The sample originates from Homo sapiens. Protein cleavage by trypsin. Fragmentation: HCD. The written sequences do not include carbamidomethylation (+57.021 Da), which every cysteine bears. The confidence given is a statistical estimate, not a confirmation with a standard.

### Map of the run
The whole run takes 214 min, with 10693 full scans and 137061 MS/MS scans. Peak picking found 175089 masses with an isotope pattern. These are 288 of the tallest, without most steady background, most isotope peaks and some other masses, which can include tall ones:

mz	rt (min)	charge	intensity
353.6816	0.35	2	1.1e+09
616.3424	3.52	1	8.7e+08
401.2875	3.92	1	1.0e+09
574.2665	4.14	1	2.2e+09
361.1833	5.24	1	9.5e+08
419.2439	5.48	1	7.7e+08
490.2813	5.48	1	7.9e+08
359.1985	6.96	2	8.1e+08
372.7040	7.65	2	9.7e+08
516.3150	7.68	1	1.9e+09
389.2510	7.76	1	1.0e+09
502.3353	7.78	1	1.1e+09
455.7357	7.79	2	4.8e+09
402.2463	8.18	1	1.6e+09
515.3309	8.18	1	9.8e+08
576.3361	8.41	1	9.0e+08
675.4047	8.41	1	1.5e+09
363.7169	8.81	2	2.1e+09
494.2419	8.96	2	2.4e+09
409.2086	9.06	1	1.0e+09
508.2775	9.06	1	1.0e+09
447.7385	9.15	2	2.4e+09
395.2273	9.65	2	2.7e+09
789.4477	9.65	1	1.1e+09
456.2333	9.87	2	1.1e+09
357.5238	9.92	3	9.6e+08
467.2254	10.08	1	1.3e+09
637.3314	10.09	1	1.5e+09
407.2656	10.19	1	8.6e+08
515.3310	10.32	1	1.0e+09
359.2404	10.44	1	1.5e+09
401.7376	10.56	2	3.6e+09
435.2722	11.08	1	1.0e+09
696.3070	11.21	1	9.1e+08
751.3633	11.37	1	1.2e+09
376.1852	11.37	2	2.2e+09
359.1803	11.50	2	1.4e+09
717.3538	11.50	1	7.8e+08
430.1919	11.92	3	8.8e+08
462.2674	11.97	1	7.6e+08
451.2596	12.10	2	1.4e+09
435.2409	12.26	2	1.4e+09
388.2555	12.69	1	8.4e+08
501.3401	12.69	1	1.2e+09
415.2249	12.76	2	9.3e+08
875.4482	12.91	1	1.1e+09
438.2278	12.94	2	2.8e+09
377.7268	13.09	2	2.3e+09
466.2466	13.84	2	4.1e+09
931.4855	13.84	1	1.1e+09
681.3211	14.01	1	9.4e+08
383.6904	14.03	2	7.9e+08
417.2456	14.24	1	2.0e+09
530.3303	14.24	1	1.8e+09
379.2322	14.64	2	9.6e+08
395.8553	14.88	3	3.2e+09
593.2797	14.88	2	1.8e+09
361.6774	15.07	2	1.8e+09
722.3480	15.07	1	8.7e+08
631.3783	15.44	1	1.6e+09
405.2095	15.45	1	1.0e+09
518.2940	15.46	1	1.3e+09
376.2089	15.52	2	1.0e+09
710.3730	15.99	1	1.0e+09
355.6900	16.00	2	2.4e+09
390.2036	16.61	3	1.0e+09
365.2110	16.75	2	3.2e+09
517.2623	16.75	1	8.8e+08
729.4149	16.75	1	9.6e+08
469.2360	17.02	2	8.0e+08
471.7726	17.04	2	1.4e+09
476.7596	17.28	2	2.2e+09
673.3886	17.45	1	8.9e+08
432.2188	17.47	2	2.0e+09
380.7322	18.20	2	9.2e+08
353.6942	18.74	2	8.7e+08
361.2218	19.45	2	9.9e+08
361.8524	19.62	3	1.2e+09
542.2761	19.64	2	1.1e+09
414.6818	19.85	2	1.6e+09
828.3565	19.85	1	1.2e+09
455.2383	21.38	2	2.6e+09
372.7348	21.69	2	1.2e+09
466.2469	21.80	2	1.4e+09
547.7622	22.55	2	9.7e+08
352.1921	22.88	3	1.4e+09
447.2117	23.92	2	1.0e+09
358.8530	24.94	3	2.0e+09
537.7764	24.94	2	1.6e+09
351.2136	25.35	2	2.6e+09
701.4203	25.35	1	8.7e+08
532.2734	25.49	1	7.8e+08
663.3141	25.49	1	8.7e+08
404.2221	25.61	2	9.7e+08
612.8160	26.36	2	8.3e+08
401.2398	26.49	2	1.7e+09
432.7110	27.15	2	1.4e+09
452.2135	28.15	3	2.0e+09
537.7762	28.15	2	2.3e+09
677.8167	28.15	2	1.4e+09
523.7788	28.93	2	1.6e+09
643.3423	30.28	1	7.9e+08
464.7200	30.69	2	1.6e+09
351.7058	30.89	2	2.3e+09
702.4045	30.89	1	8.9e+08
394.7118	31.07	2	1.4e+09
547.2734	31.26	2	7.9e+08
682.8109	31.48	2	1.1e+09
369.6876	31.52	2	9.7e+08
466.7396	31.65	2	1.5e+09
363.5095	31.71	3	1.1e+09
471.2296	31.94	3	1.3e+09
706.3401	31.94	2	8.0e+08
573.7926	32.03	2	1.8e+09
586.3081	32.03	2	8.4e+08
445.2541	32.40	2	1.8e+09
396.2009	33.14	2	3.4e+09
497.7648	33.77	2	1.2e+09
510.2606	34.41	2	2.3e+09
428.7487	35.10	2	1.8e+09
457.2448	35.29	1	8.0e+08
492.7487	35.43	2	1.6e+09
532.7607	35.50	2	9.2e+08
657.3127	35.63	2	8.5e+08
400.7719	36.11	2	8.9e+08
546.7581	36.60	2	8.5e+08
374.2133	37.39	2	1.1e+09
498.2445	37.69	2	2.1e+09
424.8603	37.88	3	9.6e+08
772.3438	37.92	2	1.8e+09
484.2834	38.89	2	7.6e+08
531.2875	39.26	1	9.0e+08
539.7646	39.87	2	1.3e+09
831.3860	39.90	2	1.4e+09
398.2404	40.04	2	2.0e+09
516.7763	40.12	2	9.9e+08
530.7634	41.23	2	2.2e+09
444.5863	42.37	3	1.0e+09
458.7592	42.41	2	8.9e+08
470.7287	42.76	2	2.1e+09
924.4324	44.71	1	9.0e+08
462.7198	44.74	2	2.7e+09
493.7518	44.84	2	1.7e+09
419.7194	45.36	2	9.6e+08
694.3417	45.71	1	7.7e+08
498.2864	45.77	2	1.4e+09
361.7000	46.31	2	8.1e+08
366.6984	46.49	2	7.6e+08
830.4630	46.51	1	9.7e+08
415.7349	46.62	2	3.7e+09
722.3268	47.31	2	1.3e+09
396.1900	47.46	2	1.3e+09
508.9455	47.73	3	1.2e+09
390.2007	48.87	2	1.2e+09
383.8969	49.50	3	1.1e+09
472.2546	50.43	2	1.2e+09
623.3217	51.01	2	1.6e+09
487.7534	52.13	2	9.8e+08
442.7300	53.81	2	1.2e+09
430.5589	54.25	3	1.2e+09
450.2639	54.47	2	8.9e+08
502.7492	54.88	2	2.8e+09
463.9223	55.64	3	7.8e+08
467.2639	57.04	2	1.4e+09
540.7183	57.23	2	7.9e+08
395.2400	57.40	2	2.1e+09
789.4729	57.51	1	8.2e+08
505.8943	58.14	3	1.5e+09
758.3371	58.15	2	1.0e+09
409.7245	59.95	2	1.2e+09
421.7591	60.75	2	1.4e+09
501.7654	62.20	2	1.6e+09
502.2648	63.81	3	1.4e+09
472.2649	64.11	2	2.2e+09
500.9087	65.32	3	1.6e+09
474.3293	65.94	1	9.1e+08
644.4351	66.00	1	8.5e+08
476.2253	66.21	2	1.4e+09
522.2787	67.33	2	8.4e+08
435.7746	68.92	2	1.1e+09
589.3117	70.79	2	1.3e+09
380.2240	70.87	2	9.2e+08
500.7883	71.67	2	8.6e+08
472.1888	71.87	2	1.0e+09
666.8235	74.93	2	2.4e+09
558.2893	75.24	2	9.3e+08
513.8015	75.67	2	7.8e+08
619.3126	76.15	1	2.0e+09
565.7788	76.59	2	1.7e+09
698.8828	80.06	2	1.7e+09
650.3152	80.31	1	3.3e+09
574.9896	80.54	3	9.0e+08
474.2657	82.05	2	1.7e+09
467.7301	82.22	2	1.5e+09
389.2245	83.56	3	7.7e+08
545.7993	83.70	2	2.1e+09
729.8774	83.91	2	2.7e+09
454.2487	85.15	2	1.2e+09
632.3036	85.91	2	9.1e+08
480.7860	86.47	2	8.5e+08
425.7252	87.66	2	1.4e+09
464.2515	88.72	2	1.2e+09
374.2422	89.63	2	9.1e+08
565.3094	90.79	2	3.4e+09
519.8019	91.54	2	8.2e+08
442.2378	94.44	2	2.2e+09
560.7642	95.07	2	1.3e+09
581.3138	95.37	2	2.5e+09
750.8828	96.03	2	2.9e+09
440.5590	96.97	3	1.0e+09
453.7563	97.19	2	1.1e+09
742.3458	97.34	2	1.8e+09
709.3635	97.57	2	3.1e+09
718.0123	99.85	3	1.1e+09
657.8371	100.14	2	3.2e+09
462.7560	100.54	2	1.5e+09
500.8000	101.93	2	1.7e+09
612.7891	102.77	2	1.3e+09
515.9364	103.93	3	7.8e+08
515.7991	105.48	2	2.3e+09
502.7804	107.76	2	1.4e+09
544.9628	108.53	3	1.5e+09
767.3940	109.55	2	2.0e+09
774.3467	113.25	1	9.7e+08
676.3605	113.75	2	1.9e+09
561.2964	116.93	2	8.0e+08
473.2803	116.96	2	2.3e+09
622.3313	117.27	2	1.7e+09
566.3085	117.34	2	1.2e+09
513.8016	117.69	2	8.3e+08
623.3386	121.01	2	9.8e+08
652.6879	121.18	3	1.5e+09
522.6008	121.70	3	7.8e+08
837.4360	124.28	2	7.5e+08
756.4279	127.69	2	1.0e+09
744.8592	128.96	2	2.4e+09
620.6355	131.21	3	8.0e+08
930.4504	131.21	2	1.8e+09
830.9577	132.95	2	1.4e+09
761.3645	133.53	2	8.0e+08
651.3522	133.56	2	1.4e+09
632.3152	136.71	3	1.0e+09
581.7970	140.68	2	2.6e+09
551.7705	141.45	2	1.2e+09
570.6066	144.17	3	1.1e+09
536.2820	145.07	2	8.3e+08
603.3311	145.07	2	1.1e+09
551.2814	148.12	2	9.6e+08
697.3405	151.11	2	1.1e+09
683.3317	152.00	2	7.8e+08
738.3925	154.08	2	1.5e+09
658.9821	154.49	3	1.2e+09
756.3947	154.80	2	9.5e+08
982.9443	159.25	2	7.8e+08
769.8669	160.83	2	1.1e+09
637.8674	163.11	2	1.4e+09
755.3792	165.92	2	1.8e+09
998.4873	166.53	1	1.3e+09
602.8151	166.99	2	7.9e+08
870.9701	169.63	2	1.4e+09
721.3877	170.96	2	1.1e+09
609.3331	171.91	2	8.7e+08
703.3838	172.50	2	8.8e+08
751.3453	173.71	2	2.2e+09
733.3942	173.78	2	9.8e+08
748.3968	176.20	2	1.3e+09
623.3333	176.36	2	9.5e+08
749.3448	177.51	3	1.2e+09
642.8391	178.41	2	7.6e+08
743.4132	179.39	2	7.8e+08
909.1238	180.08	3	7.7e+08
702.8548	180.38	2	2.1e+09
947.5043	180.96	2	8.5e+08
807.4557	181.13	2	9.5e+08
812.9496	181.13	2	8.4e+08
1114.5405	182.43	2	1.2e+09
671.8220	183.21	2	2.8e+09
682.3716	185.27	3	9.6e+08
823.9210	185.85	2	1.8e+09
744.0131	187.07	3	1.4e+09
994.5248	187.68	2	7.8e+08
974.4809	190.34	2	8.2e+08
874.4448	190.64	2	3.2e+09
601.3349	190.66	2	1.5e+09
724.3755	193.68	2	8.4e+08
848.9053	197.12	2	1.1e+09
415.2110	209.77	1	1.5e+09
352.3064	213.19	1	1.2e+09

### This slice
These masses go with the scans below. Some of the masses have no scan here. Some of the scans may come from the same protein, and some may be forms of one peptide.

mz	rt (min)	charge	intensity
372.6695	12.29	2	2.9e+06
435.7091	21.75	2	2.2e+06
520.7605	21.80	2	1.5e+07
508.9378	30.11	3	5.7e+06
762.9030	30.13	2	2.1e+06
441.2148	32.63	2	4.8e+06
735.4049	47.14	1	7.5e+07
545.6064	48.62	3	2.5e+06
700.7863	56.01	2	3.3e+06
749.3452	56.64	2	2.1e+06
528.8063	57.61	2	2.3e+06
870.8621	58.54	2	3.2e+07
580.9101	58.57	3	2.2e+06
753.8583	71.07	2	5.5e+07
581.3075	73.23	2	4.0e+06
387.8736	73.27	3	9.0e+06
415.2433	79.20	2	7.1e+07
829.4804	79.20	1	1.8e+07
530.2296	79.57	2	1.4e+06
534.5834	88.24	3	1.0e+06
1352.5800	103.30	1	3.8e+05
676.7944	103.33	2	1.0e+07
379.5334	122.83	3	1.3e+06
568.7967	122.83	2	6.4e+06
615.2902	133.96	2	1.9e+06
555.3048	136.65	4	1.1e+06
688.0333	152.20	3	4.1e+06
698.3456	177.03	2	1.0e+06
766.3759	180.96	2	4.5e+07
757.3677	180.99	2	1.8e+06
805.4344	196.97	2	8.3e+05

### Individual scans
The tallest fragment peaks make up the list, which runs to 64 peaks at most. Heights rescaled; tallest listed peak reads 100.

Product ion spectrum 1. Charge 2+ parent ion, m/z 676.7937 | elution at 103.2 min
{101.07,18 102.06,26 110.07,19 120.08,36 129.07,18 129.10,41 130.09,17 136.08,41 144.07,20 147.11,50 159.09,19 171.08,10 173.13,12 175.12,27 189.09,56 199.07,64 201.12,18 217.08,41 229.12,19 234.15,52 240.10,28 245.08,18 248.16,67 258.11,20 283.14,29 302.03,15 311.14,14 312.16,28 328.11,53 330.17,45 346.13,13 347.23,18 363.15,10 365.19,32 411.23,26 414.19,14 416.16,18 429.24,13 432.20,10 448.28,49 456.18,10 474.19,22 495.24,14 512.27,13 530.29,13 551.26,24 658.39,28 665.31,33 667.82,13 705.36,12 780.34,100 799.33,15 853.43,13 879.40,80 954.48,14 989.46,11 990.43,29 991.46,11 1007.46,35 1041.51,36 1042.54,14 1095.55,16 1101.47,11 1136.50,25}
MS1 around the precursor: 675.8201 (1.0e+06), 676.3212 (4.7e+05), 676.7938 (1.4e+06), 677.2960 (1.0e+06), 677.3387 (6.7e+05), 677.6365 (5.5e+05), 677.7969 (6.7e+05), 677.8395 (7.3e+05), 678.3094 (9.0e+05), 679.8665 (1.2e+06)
ID: DTEQVDNWMSK
P(correct): 99%
Close rivals: none found
Protein: Spectrin alpha chain, non-erythrocytic 1 (SPTAN1, Q13813)
Fragment assignments: y6 (780.34), y7 (879.40), b2-H2O (199.07), a2 (189.09), b3-H2O (328.11), y2 (234.15), y1 (147.11), y1-H2O (129.10), b2 (217.08), y8 (1007.46), y5 (665.31), y3 (365.19), y8-NH3 (990.43), internal EQ-H2O (240.10), immonium E (102.06), y9 (1136.50), y4 (551.26), b4 (474.19), internal EQ (258.11), immonium W (159.09), immonium Q (101.07), y1-NH3 (130.09), y8-H2O++ (495.24), b3 (346.13), b4-H2O (456.18)

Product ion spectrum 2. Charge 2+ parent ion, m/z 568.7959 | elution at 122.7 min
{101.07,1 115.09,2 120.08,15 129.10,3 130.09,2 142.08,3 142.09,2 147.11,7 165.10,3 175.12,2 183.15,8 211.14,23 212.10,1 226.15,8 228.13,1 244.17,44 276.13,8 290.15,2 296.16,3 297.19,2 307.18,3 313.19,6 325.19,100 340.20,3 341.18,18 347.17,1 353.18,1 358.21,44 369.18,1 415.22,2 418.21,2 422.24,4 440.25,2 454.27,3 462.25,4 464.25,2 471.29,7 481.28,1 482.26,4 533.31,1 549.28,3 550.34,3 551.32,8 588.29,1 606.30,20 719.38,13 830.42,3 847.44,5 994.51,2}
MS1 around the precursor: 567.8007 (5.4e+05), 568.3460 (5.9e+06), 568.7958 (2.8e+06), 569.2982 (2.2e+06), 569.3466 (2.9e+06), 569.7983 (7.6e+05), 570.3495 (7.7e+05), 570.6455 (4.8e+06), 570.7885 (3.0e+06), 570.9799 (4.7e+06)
ID: AAFQLGSPW[+3.9949]R
P(correct): 90%
Close rivals: none found
Protein: Aldehyde dehydrogenase, mitochondrial (ALDH2, P05091)
Fragment assignments: y5 (606.30), immonium F (120.08), y6 (719.38), y7 (847.44), y3 (462.25), y4 (549.28), y7-NH3 (830.42), y7-H2O++ (415.22), b3 (290.15), b4 (418.21), y8 (994.51), a2 (115.09), y1 (175.12), immonium Q (101.07), y5-H2O (588.29)

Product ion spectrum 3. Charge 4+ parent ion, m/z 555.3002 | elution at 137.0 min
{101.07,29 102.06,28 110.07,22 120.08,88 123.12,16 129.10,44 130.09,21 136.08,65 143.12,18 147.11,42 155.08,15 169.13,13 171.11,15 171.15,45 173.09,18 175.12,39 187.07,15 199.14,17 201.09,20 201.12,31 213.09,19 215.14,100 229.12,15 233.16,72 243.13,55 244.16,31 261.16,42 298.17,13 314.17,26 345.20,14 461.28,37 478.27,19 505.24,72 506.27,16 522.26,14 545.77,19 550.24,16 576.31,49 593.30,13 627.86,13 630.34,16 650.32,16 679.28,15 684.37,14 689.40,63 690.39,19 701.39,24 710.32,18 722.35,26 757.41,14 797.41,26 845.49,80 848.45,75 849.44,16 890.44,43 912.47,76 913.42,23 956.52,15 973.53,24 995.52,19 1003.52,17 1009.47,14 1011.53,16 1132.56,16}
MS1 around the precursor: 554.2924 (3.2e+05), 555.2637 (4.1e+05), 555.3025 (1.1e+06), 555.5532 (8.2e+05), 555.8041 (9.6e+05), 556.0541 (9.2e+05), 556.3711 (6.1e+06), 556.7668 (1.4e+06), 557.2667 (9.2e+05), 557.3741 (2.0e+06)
ID: LEAELAAHEPAIQGVLDT[+27.9949]GKK
P(correct): 30%
Close rivals: LEAELAAHEPAIQGVLDTGK[+27.9949]K (10%)
Protein: Spectrin alpha chain, non-erythrocytic 1 (SPTAN1, Q13813), if the peptide is right
Fragment assignments for the first candidate: a2 (215.14), y8 (845.49), y6 (689.40), b2 (243.13), y1-H2O (129.10), y1 (147.11), immonium Q (101.07), immonium E (102.06), b3 (314.17), y9 (973.53), immonium H (110.07), y1-NH3 (130.09), y9-H2O++ (478.27), b11 (1132.56), y9-NH3 (956.52), y6++ (345.20), b10-H2O++ (522.26), y12++ (627.86)

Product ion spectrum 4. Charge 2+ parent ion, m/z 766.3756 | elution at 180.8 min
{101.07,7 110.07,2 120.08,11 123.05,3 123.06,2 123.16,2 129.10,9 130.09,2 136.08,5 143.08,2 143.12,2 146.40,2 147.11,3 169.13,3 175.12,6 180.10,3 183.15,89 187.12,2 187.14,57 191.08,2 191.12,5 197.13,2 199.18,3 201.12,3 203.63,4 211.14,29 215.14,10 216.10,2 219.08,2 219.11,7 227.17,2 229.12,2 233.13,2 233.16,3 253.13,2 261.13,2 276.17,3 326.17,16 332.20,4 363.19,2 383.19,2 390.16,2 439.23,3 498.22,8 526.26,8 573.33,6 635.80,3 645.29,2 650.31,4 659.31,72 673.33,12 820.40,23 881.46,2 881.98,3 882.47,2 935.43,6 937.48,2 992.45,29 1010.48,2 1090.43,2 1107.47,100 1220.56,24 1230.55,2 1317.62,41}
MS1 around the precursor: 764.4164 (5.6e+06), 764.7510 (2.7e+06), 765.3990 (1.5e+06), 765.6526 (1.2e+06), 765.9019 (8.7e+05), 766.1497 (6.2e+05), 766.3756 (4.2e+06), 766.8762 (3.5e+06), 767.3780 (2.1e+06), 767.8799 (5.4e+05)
ID: TIPIDGDFFSYTR
P(correct): 99%
Close rivals: none found
Protein: Aldehyde dehydrogenase, mitochondrial (ALDH2, P05091)
Fragment assignments: y9 (1107.47), internal IP-CO (183.15), y11++ (659.31), a2 (187.14), y11 (1317.62), y8 (992.45), internal IP (211.14), y10 (1220.56), y6 (820.40), internal PID (326.17), y5 (673.33), immonium F (120.08), b2 (215.14), internal PIDGD (498.22), y4 (526.26), y7 (935.43), y1 (175.12), immonium Y (136.08), y11-H2O++ (650.31), internal ID-CO (201.12), y3 (439.23), y2 (276.17), internal PIDG (383.19), internal PIDGDF (645.29), b2-H2O (197.13), internal ID (229.12)

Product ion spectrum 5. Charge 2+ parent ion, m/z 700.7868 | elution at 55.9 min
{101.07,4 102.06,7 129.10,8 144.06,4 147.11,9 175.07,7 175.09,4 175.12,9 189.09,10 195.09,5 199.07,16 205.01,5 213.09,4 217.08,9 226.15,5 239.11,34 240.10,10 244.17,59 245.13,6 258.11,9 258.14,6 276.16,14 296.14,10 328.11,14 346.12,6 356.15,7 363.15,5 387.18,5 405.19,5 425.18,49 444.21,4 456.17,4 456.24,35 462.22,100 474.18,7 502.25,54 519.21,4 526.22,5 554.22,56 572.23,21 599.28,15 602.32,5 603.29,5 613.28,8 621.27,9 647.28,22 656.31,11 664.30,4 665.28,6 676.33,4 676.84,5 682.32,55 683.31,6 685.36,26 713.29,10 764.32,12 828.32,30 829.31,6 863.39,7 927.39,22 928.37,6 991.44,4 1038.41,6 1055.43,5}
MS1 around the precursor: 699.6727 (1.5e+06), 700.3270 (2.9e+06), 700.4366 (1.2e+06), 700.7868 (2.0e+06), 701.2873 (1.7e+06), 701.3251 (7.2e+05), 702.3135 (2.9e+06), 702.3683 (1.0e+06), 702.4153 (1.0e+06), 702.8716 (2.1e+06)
Relative to scan 1, the neutral mass is about 47.99 Da heavier. Shared peaks include scan 1's b2, b3, b4 and y1. Shifted by that mass: that scan's y5 to 713.29, y6 to 828.32, y7 to 927.39.
ID: DTEQVDNW[+31.9898]M[+15.9949]SK
P(correct): 85%
Close rivals: none found
Protein: Spectrin alpha chain, non-erythrocytic 1 (SPTAN1, Q13813)
Fragment assignments: y6 (828.32), y7 (927.39), b2-H2O (199.07), b3-H2O (328.11), y6-CH4SO (764.32), y5 (713.29), a2 (189.09), y1 (147.11), b2 (217.08), y1-H2O (129.10), b4 (474.18), immonium E (102.06), y7-CH4SO (863.39), b3 (346.12), immonium Q (101.07), b4-H2O (456.17), y8-CH4SO (991.44)

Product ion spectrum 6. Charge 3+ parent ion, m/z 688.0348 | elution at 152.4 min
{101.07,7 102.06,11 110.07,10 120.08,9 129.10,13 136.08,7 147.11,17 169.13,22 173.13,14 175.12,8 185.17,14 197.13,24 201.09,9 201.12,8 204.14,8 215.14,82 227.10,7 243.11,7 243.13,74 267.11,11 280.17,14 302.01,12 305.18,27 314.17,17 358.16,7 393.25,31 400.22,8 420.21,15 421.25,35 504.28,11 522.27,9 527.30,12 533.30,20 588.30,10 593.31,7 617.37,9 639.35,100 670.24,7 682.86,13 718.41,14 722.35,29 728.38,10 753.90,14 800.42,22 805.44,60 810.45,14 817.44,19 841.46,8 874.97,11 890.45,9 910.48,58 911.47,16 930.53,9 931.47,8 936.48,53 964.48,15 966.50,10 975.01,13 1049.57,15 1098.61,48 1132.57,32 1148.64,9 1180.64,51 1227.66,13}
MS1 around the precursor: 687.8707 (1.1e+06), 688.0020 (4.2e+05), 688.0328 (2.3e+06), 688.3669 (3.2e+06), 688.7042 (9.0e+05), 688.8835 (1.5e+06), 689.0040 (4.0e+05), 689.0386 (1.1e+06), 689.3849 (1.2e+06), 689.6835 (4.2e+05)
ID: LEAELAAHEPAIQGVLDTGK
P(correct): 99%
Close rivals: none found
Protein: Spectrin alpha chain, non-erythrocytic 1 (SPTAN1, Q13813)
Fragment assignments: a2 (215.14), b2 (243.13), y18++ (910.48), a9 (936.48), y11 (1098.61), b11 (1132.57), y3 (305.18), y8-NH3 (800.42), y5 (533.30), y8 (817.44), b3 (314.17), y1 (147.11), y4 (420.21), b9 (964.48), y15++ (753.90), y16++ (810.45), y1-H2O (129.10), y13++ (682.86), y19++ (975.01), y12 (1227.66), y17++ (874.97), internal HE (267.11), immonium E (102.06), immonium H (110.07), y19-NH3++ (966.50), internal EA (201.09), y9 (930.53), y8-H2O++ (400.22), y2 (204.14), immonium Q (101.07), internal EP (227.10)

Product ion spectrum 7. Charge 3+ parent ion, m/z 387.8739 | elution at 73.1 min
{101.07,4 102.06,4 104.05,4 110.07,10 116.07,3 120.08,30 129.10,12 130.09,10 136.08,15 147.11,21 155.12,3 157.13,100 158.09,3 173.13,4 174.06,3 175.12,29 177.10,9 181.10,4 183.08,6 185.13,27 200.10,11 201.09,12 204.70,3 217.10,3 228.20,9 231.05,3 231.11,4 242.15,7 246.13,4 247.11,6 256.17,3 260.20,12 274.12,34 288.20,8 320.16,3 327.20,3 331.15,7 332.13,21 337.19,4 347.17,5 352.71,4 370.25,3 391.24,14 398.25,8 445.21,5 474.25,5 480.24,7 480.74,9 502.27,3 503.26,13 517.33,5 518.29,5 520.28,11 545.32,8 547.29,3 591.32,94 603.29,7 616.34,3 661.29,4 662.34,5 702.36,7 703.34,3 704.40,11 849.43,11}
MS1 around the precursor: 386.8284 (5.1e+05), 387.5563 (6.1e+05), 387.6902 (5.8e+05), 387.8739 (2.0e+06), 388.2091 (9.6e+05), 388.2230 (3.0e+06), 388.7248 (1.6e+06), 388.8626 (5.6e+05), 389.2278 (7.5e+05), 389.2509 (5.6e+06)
ID: LAQFVEHW[+3.9949]K
P(correct): 90%
Close rivals: none found
Protein: Spectrin alpha chain, non-erythrocytic 1 (SPTAN1, Q13813)
Fragment assignments: a2 (157.13), immonium F (120.08), b2 (185.13), y1 (147.11), y1-H2O (129.10), y6 (849.43), immonium H (110.07), y1-NH3 (130.09), y7-NH3++ (480.74), y7-H2O++ (480.24), y4 (603.29), y5 (702.36), y3 (474.25), internal AQF (347.17), immonium E (102.06), y2 (337.19), immonium Q (101.07), y2-NH3 (320.16)

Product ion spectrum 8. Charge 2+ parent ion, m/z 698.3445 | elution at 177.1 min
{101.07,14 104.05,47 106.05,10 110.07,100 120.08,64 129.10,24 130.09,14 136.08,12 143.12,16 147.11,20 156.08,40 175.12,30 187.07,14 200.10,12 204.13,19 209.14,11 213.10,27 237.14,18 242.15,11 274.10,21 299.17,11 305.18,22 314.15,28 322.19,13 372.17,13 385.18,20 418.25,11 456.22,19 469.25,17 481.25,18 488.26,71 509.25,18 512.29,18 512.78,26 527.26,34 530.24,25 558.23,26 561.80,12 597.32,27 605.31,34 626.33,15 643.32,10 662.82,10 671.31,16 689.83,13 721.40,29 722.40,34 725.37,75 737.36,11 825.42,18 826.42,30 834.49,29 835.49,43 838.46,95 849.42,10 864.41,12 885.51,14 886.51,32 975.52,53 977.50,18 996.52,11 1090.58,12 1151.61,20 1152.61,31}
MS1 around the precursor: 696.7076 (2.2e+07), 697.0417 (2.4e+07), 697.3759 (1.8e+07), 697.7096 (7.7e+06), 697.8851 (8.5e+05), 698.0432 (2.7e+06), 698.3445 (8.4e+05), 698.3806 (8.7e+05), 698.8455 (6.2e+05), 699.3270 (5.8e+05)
ID: ADSFHLQQFFR
P(correct): 99%
Close rivals: none found
Protein: Spectrin alpha chain, non-erythrocytic 1 (SPTAN1, Q13813)
Fragment assignments: immonium H (110.07), y6 (838.46), y5 (725.37), y7++ (488.26), immonium F (120.08), y7 (975.52), y9++ (605.31), y1 (175.12), y4 (597.32), b5 (558.23), a5 (530.24), b3 (274.10), y3 (469.25), b6 (671.31), b2 (187.07), immonium Q (101.07), y2 (322.19), internal SFH (372.17), precursor-NH3++ (689.83), y8++ (561.80), internal LQ (242.15), a6 (643.32), y10++ (662.82)

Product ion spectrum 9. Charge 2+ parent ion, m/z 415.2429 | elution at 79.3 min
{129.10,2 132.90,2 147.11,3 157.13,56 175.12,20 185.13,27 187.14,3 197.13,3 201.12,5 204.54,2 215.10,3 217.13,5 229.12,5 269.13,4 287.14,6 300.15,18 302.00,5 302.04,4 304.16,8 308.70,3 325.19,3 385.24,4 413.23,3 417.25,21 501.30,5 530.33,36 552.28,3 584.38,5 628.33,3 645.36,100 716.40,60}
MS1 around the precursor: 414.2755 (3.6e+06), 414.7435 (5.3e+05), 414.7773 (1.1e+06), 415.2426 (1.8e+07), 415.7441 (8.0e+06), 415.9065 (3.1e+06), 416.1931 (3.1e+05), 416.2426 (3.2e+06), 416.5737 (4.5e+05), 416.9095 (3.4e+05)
ID: LADLIER
P(correct): 95%
Close rivals: none found
Protein: Aldehyde dehydrogenase, mitochondrial (ALDH2, P05091) (or a close relative)
Fragment assignments: y5 (645.36), y6 (716.40), a2 (157.13), y4 (530.33), b2 (185.13), y3 (417.25), y1 (175.12), b3 (300.15), y2 (304.16), y2-NH3 (287.14), internal DL (229.12), internal DL-CO (201.12), y5-NH3 (628.33)

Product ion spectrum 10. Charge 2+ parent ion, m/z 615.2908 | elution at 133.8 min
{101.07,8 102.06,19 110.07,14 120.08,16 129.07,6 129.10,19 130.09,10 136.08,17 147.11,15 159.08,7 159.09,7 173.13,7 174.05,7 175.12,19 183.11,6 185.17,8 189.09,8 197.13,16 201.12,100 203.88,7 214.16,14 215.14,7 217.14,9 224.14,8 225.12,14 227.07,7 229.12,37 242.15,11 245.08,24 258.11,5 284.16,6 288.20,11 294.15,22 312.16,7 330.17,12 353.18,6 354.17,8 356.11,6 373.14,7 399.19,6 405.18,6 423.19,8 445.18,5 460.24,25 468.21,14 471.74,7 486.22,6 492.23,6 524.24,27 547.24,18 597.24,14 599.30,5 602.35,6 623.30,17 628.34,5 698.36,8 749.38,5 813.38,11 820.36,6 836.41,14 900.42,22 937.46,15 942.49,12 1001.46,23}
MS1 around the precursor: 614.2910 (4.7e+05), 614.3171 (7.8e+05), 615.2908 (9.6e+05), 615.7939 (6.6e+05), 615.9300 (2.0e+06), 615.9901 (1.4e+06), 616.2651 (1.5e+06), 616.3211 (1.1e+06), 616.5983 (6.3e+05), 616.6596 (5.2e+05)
ID: DLTSW[+3.9949]VTEM[+15.9949]K
P(correct): 90%
Close rivals: none found
Protein: Spectrin alpha chain, non-erythrocytic 1 (SPTAN1, Q13813)
Fragment assignments: a2 (201.12), b2 (229.12), y4 (524.24), y4-CH4SO (460.24), y8 (1001.46), y7 (900.42), y2 (294.15), y1-H2O (129.10), immonium E (102.06), y5 (623.30), internal LT-H2O (197.13), y1 (147.11), y8-CH4SO (937.46), y7-CH4SO (836.41), b3 (330.17), y6 (813.38), y1-NH3 (130.09), y3 (423.19), internal TS (189.09), y5++ (312.16), immonium W (159.09), internal LT (215.14), y3-H2O (405.18), b4-H2O (399.19), y8-H2O++ (492.23)

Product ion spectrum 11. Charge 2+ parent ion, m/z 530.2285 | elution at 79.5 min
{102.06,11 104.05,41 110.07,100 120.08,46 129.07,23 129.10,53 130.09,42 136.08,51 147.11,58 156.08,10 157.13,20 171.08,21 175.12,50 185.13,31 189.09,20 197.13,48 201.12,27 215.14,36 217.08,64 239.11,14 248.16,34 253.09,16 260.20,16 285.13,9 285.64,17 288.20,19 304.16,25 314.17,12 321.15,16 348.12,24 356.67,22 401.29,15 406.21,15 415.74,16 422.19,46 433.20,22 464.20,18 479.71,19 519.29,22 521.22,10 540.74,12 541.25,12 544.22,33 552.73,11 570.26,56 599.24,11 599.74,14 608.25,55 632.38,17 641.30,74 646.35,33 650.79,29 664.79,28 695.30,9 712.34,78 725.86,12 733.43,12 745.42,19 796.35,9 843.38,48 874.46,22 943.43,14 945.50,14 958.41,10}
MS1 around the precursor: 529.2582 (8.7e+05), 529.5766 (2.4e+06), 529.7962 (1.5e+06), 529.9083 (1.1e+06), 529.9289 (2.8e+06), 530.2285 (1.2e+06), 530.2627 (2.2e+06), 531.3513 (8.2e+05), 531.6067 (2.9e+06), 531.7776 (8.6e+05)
ID: TDMAAHEER
P(correct): 99%
Close rivals: none found
Protein: Spectrin alpha chain, non-erythrocytic 1 (SPTAN1, Q13813)
Fragment assignments: immonium H (110.07), y6 (712.34), y5 (641.30), b2 (217.08), y4 (570.26), y1 (175.12), y7 (843.38), y7++ (422.19), immonium M (104.05), y2 (304.16), b3 (348.12), y6++ (356.67), y3 (433.20), a2 (189.09), y8++ (479.71), y4++ (285.64), y5++ (321.15), immonium E (102.06), y8 (958.41)

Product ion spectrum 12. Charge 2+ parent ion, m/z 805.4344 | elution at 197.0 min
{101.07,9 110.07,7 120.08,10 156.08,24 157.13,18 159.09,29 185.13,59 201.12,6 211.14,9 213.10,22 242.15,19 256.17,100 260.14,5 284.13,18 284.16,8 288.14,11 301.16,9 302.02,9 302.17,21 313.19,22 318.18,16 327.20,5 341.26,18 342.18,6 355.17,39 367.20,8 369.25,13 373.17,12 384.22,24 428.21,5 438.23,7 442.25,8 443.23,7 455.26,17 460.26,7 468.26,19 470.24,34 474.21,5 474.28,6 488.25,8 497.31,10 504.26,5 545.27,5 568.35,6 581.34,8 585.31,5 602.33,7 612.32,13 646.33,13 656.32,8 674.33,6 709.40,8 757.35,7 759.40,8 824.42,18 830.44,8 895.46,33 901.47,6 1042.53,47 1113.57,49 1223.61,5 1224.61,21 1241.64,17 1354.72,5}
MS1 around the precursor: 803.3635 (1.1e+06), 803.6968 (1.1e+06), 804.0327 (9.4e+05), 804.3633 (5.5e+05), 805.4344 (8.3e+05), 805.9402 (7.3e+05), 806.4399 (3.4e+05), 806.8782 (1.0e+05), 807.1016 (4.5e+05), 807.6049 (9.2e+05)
ID: IAALQAFADQLIAAGH
P(correct): 90%
Close rivals: none found
Protein: Spectrin alpha chain, non-erythrocytic 1 (SPTAN1, Q13813)
Fragment assignments: b3 (256.17), b2 (185.13), y11 (1113.57), y10 (1042.53), y4 (355.17), y9 (895.46), y1 (156.08), internal AALQ (384.22), y2 (213.10), internal ALQ (313.19), y12-NH3 (1224.61), y5 (468.26), internal LQ (242.15), a2 (157.13), y8 (824.42), y3 (284.13), a4 (341.26), y12 (1241.64), y12-H2O++ (612.32), b4 (369.25), immonium F (120.08), b5 (497.31), immonium Q (101.07), y7 (709.40), y6 (581.34), internal LQAF (460.26), immonium H (110.07), b6 (568.35), b9 (901.47), y12-H2O (1223.61), internal ADQL (428.21), y13 (1354.72)

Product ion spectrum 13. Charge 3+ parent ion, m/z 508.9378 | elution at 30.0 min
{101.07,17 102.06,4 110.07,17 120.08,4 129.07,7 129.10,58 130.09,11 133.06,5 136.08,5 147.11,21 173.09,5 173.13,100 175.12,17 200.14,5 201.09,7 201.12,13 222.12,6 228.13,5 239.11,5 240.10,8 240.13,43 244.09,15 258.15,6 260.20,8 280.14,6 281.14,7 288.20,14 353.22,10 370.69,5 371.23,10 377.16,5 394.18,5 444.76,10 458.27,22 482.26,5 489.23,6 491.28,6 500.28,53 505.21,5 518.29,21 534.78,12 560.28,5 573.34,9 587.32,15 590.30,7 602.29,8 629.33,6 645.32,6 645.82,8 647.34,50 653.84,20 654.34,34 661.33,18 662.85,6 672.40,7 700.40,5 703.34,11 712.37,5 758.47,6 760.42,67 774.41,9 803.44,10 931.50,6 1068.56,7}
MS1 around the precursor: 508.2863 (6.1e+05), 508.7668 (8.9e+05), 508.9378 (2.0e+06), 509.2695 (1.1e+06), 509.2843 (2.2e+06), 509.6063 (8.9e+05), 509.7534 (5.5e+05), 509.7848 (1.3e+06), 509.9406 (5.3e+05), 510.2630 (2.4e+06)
ID: TVQQHQMVNQALK
P(correct): 99%
Close rivals: none found
Protein: BolA-like protein 3 (BOLA3, Q53S33)
Fragment assignments: a2 (173.13), y1-H2O (129.10), y11-NH3++ (654.34), y1 (147.11), immonium Q (101.07), immonium H (110.07), b2 (201.12), y9++ (534.78), y1-NH3 (130.09), y7 (803.44), y5 (573.34), y2 (260.20), y6 (672.40), y10-NH3++ (590.30), y9 (1068.56), y8 (931.50), y11++ (662.85), internal QQH (394.18)

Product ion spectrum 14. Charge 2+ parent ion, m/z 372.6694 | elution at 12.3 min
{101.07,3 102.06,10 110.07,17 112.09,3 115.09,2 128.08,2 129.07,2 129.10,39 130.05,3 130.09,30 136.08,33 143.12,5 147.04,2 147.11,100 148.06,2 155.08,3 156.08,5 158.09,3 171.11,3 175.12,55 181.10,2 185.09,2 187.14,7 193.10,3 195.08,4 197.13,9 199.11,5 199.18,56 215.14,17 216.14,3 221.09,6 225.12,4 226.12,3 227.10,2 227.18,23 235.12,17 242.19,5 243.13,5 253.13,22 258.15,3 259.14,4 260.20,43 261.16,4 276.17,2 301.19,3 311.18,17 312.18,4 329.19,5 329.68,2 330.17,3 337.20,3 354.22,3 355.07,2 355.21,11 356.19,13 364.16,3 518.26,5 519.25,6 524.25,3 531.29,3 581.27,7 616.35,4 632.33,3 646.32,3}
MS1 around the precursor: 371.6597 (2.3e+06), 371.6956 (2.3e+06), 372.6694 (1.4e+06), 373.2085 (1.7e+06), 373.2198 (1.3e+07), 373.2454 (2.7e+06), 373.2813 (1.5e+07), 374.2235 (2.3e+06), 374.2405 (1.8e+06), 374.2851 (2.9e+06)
ID: YGAAEPH
P(correct): 75%
Close rivals: none found
Protein: NEDD8-activating enzyme E1 regulatory subunit (NAE1, Q13564) (or a close relative), if the peptide is right
Fragment assignments: immonium Y (136.08), y2 (253.13), y2-H2O (235.12), immonium H (110.07), immonium E (102.06), y6 (581.27), b2 (221.09), y1 (156.08), y5 (524.25), a2 (193.10), y3-H2O (364.16), y4++ (227.10)

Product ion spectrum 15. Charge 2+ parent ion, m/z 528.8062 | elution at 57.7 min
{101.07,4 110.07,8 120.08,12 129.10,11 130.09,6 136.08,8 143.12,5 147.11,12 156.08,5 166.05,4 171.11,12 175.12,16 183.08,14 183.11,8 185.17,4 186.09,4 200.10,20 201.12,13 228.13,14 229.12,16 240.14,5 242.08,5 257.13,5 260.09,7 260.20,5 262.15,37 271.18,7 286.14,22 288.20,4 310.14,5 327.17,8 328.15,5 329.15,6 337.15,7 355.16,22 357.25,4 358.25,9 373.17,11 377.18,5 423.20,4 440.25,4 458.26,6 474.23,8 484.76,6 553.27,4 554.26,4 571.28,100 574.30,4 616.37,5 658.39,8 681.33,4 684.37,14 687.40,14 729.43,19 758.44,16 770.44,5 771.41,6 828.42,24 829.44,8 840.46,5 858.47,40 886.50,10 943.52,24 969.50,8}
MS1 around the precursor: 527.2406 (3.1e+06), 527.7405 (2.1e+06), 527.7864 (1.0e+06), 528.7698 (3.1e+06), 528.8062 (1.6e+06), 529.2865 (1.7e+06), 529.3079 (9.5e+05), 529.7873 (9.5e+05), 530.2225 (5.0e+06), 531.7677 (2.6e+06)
ID: LGGAAAQEVIK
P(correct): 99%
Close rivals: none found
Protein: NEDD8-activating enzyme E1 regulatory subunit (NAE1, Q13564)
Fragment assignments: y10 (943.52), y7 (758.44), b3 (228.13), y6 (687.40), y1 (147.11), b2 (171.11), y1-H2O (129.10), y9 (886.50), y1-NH3 (130.09), y2 (260.20), y5 (616.37), a2 (143.12), immonium Q (101.07)

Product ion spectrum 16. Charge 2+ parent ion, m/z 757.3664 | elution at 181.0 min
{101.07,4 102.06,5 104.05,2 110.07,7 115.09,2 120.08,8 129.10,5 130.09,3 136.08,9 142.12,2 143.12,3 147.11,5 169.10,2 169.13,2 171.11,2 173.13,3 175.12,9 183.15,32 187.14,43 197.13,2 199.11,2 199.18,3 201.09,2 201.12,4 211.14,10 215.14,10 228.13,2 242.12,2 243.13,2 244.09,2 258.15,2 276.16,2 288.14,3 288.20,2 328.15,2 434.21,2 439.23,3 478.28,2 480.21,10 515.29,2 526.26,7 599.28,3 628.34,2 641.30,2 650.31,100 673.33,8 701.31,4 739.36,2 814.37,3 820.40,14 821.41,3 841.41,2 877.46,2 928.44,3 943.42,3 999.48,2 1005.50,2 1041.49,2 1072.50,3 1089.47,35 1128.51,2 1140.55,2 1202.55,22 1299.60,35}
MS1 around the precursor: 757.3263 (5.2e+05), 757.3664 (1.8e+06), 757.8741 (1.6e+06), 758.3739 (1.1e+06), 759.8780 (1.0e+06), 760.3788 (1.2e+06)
ID: TIPIDGD[-18.0106]FFSYTR
P(correct): 45%
Close rivals: TIPID[-18.0106]GDFFSYTR (45%)
Protein: Aldehyde dehydrogenase, mitochondrial (ALDH2, P05091)
Fragment assignments for the first candidate: y11++ (650.31), a2 (187.14), y11 (1299.60), y9 (1089.47), internal IP-CO (183.15), y10 (1202.55), y6 (820.40), b2 (215.14), internal PIDGD[-18.0106] (480.21), internal IP (211.14), y1 (175.12), immonium Y (136.08), immonium F (120.08), y5 (673.33), y4 (526.26), y3 (439.23), y11-H2O++ (641.30), y2 (276.16), b8 (841.41), b2-H2O (197.13)

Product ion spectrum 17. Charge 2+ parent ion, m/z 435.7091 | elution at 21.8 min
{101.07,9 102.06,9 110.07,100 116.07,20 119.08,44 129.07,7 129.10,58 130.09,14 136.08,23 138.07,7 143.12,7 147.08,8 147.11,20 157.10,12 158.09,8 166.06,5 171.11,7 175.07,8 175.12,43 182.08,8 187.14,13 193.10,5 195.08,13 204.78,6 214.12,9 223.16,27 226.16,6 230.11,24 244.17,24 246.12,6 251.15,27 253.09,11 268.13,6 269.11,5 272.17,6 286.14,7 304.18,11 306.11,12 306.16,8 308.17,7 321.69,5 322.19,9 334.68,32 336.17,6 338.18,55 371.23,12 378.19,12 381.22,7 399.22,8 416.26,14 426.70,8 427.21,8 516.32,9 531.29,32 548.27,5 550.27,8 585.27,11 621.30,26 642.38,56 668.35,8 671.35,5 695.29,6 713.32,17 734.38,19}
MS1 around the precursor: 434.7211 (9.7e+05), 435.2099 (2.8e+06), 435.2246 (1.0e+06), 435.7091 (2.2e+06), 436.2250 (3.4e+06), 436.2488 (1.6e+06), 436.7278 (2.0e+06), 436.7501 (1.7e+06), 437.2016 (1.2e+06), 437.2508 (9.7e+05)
ID: DSHDLQR
P(correct): 99%
Close rivals: none found
Protein: Spectrin alpha chain, non-erythrocytic 1 (SPTAN1, Q13813)
Fragment assignments: immonium H (110.07), y1 (175.12), y4 (531.29), y5++ (334.68), y3 (416.26), y6++ (378.19), immonium Q (101.07), y1-NH3 (158.09), y5 (668.35), a2 (175.07), precursor-H2O++ (426.70)

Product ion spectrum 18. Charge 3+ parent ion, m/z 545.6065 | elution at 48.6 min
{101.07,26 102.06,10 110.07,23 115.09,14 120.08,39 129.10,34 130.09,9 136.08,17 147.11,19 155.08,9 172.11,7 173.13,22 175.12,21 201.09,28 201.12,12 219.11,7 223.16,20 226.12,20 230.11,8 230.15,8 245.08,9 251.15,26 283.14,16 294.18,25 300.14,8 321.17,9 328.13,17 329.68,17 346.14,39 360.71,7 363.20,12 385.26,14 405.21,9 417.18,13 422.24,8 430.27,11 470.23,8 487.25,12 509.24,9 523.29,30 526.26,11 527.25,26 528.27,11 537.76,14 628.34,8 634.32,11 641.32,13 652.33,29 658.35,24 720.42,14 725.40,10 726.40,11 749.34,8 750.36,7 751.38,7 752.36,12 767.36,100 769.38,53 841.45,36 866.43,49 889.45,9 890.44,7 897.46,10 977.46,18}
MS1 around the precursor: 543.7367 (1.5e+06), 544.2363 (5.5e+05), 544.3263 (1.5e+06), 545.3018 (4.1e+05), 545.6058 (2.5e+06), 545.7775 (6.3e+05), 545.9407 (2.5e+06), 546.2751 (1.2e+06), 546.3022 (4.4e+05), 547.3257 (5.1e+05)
ID: KTEQGPQVDETQFK
P(correct): 99%
Close rivals: none found
Protein: Aldehyde dehydrogenase, mitochondrial (ALDH2, P05091)
Fragment assignments: y6 (767.36), b7 (769.38), y7 (866.43), immonium F (120.08), y1-H2O (129.10), y4 (523.29), y5 (652.33), immonium Q (101.07), b5-NH3 (527.25), y2 (294.18), internal PQ (226.12), y1 (147.11), y8-NH3 (977.46), internal QGP (283.14), y9-NH3++ (537.76), b6 (641.32), b7-NH3 (752.36), b4 (487.25), b5-H2O (526.26), y5-H2O (634.32), immonium E (102.06), b6++ (321.17), internal DE (245.08), y1-NH3 (130.09), y3-NH3 (405.21), internal GP (155.08), b4-NH3 (470.23), y3 (422.24), b2 (230.15), y6-H2O (749.34), internal TQ (230.11), b7-H2O (751.38)

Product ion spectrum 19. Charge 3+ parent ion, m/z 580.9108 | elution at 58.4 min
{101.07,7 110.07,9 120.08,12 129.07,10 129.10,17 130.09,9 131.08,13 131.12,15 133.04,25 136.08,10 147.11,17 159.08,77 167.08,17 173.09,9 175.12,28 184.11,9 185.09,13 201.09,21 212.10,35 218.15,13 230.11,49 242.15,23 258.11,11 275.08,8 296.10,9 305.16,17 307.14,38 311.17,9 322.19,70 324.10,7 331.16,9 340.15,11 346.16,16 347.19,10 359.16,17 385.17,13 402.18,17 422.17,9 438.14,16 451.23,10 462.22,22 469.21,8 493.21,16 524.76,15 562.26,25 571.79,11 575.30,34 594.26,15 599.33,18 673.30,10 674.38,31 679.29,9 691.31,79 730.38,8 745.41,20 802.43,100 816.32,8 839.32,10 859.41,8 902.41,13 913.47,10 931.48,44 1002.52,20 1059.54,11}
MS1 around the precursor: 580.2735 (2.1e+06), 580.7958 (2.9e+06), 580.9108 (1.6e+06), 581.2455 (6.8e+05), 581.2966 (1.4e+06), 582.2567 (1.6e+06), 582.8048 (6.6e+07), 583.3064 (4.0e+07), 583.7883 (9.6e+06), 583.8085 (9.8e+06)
ID: LQCYNCPNPTADCK
P(correct): 99%
Close rivals: none found
Protein: CD59 glycoprotein (CD59, P13987)
Fragment assignments: y6 (691.31), y2 (307.14), immonium C(cam) (133.04), b2 (242.15), b3 (402.18), y1-H2O (129.10), y1 (147.11), y6++ (346.16), internal CYN (438.14), y4 (493.21), y5 (594.26), internal PTAD (385.17), y8 (902.41), immonium Y (136.08), y6-H2O (673.30), b6 (839.32), b5 (679.29), y3 (422.17), y1-NH3 (130.09), immonium Q (101.07)

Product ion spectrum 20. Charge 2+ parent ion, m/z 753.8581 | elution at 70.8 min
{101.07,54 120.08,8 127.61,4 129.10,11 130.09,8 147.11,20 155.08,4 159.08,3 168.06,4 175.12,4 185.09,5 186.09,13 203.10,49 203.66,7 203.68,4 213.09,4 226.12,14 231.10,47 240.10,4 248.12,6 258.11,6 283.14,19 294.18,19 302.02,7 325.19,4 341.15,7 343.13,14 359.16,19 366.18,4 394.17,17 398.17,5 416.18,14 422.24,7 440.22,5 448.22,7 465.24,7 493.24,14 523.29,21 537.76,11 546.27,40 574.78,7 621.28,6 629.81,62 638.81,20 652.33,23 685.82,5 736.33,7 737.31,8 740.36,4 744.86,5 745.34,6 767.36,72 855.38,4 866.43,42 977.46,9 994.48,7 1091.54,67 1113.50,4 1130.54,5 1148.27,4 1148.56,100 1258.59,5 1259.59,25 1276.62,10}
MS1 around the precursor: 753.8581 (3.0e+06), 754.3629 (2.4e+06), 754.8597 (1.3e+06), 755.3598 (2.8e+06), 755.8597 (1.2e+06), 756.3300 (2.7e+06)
Against scan 18, this peptide measures about 128.10 Da lighter. Shared peaks include scan 18's y1, y2, y3, y4, y5, y6 and y7. Moved by the same mass: that scan's b4 to 359.16 (b3 here).
ID: TEQGPQVDETQFK
P(correct): 99%
Close rivals: none found
Protein: Aldehyde dehydrogenase, mitochondrial (ALDH2, P05091)
Fragment assignments: y10 (1148.56), y6 (767.36), y9 (1091.54), y11-H2O++ (629.81), immonium Q (101.07), a2 (203.10), b2 (231.10), y7 (866.43), y9++ (546.27), y11-NH3 (1259.59), y5 (652.33), y4 (523.29), y11++ (638.81), y1 (147.11), y2 (294.18), b3 (359.16), internal QGP (283.14), b4 (416.18), internal PQ (226.12), internal QG (186.09), y1-H2O (129.10), y9-NH3++ (537.76), y11 (1276.62), y8-NH3 (977.46), y1-NH3 (130.09), immonium F (120.08), y3 (422.24), b3-H2O (341.15), y8 (994.48), y10++ (574.78), precursor-NH3++ (745.34), internal EQ (258.11), b4-H2O (398.17), internal PQVD (440.22), internal PQV (325.19), internal EQ-H2O (240.10), b8 (855.38), b7 (740.36), b2-H2O (213.09), internal GP (155.08)

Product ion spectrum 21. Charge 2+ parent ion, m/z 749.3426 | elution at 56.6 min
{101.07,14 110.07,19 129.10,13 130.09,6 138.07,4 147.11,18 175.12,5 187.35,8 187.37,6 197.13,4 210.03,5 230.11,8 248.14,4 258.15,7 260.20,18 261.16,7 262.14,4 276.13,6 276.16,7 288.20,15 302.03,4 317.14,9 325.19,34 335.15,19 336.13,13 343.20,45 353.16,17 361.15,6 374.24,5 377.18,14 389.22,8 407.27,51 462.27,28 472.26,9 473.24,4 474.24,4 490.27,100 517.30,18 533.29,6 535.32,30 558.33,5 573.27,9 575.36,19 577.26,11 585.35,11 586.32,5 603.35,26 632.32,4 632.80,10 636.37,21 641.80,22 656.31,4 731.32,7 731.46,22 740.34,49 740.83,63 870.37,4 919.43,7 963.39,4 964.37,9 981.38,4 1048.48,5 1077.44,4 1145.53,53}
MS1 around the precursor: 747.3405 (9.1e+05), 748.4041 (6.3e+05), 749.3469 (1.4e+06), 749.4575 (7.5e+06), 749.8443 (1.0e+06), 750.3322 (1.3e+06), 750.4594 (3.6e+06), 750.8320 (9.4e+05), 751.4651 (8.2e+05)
ID: QSHPESAEDLQEK
P(correct): 99%
Close rivals: none found
Protein: Spectrin alpha chain, non-erythrocytic 1 (SPTAN1, Q13813)
Fragment assignments: precursor-NH3++ (740.83), y10 (1145.53), precursor-H2O++ (740.34), y11++ (641.80), immonium H (110.07), b3-H2O (335.15), y4 (517.30), y1 (147.11), b3 (353.16), a1 (101.07), y1-H2O (129.10), b3-NH3 (336.13), y11-H2O++ (632.80), b9-NH3 (964.37), y10++ (573.27), y8 (919.43), y2 (276.16), y2-H2O (258.15), y1-NH3 (130.09), y9 (1048.48), b9 (981.38), b9-H2O (963.39), y5 (632.32)

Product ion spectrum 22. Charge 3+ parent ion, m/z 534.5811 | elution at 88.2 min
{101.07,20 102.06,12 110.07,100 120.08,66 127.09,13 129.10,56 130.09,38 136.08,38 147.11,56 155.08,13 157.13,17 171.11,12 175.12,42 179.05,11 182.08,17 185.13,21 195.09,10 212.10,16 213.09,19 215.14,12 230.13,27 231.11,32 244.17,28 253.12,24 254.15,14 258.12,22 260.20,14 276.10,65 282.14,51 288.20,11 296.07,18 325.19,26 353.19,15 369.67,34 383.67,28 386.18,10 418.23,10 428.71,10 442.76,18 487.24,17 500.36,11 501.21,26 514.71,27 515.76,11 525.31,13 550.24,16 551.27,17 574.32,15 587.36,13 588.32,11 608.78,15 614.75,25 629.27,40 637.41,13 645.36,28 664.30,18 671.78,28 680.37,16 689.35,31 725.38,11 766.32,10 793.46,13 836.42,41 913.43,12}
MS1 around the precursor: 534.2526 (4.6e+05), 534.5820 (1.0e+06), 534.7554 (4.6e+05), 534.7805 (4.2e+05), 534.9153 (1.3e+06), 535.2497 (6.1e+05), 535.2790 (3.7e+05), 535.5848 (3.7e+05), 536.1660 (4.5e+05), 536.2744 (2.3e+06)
ID: QFQD[-18.0106]AGHFDAENIK
P(correct): 60%
Close rivals: none found
Protein: Spectrin alpha chain, non-erythrocytic 1 (SPTAN1, Q13813), if the peptide is right
Fragment assignments: immonium H (110.07), immonium F (120.08), y1-H2O (129.10), y1 (147.11), y7 (836.42), b6 (629.27), y1-NH3 (130.09), y6 (689.35), b12++ (671.78), b7++ (383.67), b9++ (514.71), b4 (501.21), b11++ (614.75), b2-H2O (258.12), a1 (101.07), y10++ (551.27), y8++ (487.24), b10++ (550.24), y5 (574.32), y2 (260.20), immonium E (102.06), y9++ (515.76), b3-H2O (386.18), internal GH (195.09), b7 (766.32)

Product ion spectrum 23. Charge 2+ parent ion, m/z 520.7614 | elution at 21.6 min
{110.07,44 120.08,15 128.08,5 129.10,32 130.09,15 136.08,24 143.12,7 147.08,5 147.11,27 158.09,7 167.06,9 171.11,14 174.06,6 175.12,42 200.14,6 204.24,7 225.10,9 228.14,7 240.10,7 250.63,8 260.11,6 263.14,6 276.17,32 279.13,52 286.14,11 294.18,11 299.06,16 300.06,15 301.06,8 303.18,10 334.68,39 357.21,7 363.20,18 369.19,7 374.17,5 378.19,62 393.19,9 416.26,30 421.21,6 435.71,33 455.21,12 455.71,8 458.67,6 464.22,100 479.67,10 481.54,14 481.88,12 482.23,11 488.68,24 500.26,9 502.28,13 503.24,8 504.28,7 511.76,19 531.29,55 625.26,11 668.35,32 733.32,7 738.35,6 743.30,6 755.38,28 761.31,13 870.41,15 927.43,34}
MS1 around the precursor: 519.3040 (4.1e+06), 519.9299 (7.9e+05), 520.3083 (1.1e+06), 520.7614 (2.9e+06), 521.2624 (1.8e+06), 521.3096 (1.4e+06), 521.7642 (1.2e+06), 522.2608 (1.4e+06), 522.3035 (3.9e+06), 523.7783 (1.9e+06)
Against scan 17, the neutral mass is about 170.10 Da heavier. Recurring here: that scan's y1, y3, y4, y5, y5++ and y6++.
ID: LGDSHDLQR
P(correct): 99%
Close rivals: none found
Protein: Spectrin alpha chain, non-erythrocytic 1 (SPTAN1, Q13813)
Fragment assignments: y8++ (464.22), y6++ (378.19), y4 (531.29), immonium H (110.07), y1 (175.12), y5++ (334.68), y8 (927.43), y7++ (435.71), y5 (668.35), y3 (416.26), y6 (755.38), precursor-H2O++ (511.76), y7 (870.41), b2 (171.11), y8-H2O++ (455.21), b6 (625.26), b3 (286.14), y2 (303.18), internal SH (225.10), y8-NH3++ (455.71), a2 (143.12), y6-H2O++ (369.19), y1-NH3 (158.09), b7 (738.35)

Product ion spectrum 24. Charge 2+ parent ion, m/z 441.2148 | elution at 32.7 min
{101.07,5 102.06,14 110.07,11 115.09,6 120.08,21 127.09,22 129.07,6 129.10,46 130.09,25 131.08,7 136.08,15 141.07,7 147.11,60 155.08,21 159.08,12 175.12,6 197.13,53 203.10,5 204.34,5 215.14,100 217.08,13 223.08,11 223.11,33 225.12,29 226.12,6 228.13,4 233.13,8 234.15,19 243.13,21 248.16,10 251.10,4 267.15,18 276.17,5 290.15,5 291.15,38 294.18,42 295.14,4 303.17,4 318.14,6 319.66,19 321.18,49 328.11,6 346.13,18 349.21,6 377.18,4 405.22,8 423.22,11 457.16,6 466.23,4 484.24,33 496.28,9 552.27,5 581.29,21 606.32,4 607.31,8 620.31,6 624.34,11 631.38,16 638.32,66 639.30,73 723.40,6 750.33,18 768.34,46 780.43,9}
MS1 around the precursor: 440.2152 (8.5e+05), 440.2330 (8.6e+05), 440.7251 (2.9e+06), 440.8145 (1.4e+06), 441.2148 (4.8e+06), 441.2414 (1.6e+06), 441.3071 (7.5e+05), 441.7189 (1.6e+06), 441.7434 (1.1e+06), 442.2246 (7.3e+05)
ID: IESEEFK
P(correct): 98%
Close rivals: none found
Protein: BolA-like protein 3 (BOLA3, Q53S33)
Fragment assignments: a2 (215.14), y5 (639.30), y1 (147.11), y6 (768.34), y1-H2O (129.10), y2 (294.18), b2-H2O (225.12), y1-NH3 (130.09), immonium F (120.08), b2 (243.13), internal ESE (346.13), y6-H2O (750.33), immonium E (102.06), y3 (423.22), internal ESE-H2O (328.11), y2-H2O (276.17), y4 (552.27)

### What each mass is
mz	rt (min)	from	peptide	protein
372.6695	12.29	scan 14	YGAAEPH (uncertain)	NAE1 (or a close relative), if the peptide is right
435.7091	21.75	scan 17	DSHDLQR	SPTAN1
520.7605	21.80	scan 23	LGDSHDLQR	SPTAN1
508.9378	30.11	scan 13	TVQQHQMVNQALK	BOLA3
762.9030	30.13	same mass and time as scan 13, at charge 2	TVQQHQMVNQALK	BOLA3
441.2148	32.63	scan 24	IESEEFK	BOLA3
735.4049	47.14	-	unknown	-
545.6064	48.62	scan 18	KTEQGPQVDETQFK	ALDH2
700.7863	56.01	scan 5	DTEQVDNW[+31.9898]M[+15.9949]SK	SPTAN1
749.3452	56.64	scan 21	QSHPESAEDLQEK	SPTAN1
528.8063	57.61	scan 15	LGGAAAQEVIK	NAE1
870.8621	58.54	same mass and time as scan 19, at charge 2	LQCYNCPNPTADCK	CD59
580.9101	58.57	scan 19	LQCYNCPNPTADCK	CD59
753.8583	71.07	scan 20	TEQGPQVDETQFK	ALDH2
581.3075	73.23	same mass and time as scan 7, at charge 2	LAQFVEHW[+3.9949]K	SPTAN1
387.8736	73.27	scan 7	LAQFVEHW[+3.9949]K	SPTAN1
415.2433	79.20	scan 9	LADLIER	ALDH2 (or a close relative)
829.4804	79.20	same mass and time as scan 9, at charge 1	LADLIER	ALDH2 (or a close relative)
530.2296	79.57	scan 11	TDMAAHEER	SPTAN1
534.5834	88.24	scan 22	QFQD[-18.0106]AGHFDAENIK (uncertain)	SPTAN1, if the peptide is right
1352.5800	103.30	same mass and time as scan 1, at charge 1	DTEQVDNWMSK	SPTAN1
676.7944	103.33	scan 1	DTEQVDNWMSK	SPTAN1
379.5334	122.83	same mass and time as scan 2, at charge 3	AAFQLGSPW[+3.9949]R	ALDH2
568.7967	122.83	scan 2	AAFQLGSPW[+3.9949]R	ALDH2
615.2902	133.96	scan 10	DLTSW[+3.9949]VTEM[+15.9949]K	SPTAN1
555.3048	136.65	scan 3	LEAELAAHEPAIQGVLDT[+27.9949]GKK (only a guess)	SPTAN1, if the peptide is right
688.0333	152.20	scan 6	LEAELAAHEPAIQGVLDTGK	SPTAN1
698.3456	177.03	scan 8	ADSFHLQQFFR	SPTAN1
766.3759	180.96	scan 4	TIPIDGDFFSYTR	ALDH2
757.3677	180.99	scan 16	TIPIDGD[-18.0106]FFSYTR (site uncertain)	ALDH2
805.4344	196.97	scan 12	IAALQAFADQLIAAGH	SPTAN1

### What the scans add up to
- Scans 1, 5, 6, 7, 8, 10, 11, 12, 17, 21 and 23: 10 peptides of Spectrin alpha chain, non-erythrocytic 1 (SPTAN1, Q13813). These scans cover residues 196-204, 372-381, 475-485, 570-580, 1301-1313, 1335-1343, 1501-1516, 1809-1828 and 1845-1853 of its 2472 residues. Scans 3 and 22 may belong here too.
- Scans 2, 4, 9, 16, 18 and 20: 5 peptides of Aldehyde dehydrogenase, mitochondrial (ALDH2, P05091). These scans cover residues 85-94, 108-114, 160-172 and 355-368 of its 517 residues. 1 of the peptides could also come from a close relative.
- Scans 13 and 24: 2 peptides of BolA-like protein 3 (BOLA3, Q53S33). These scans cover residues 67-73 and 77-89 of its 107 residues.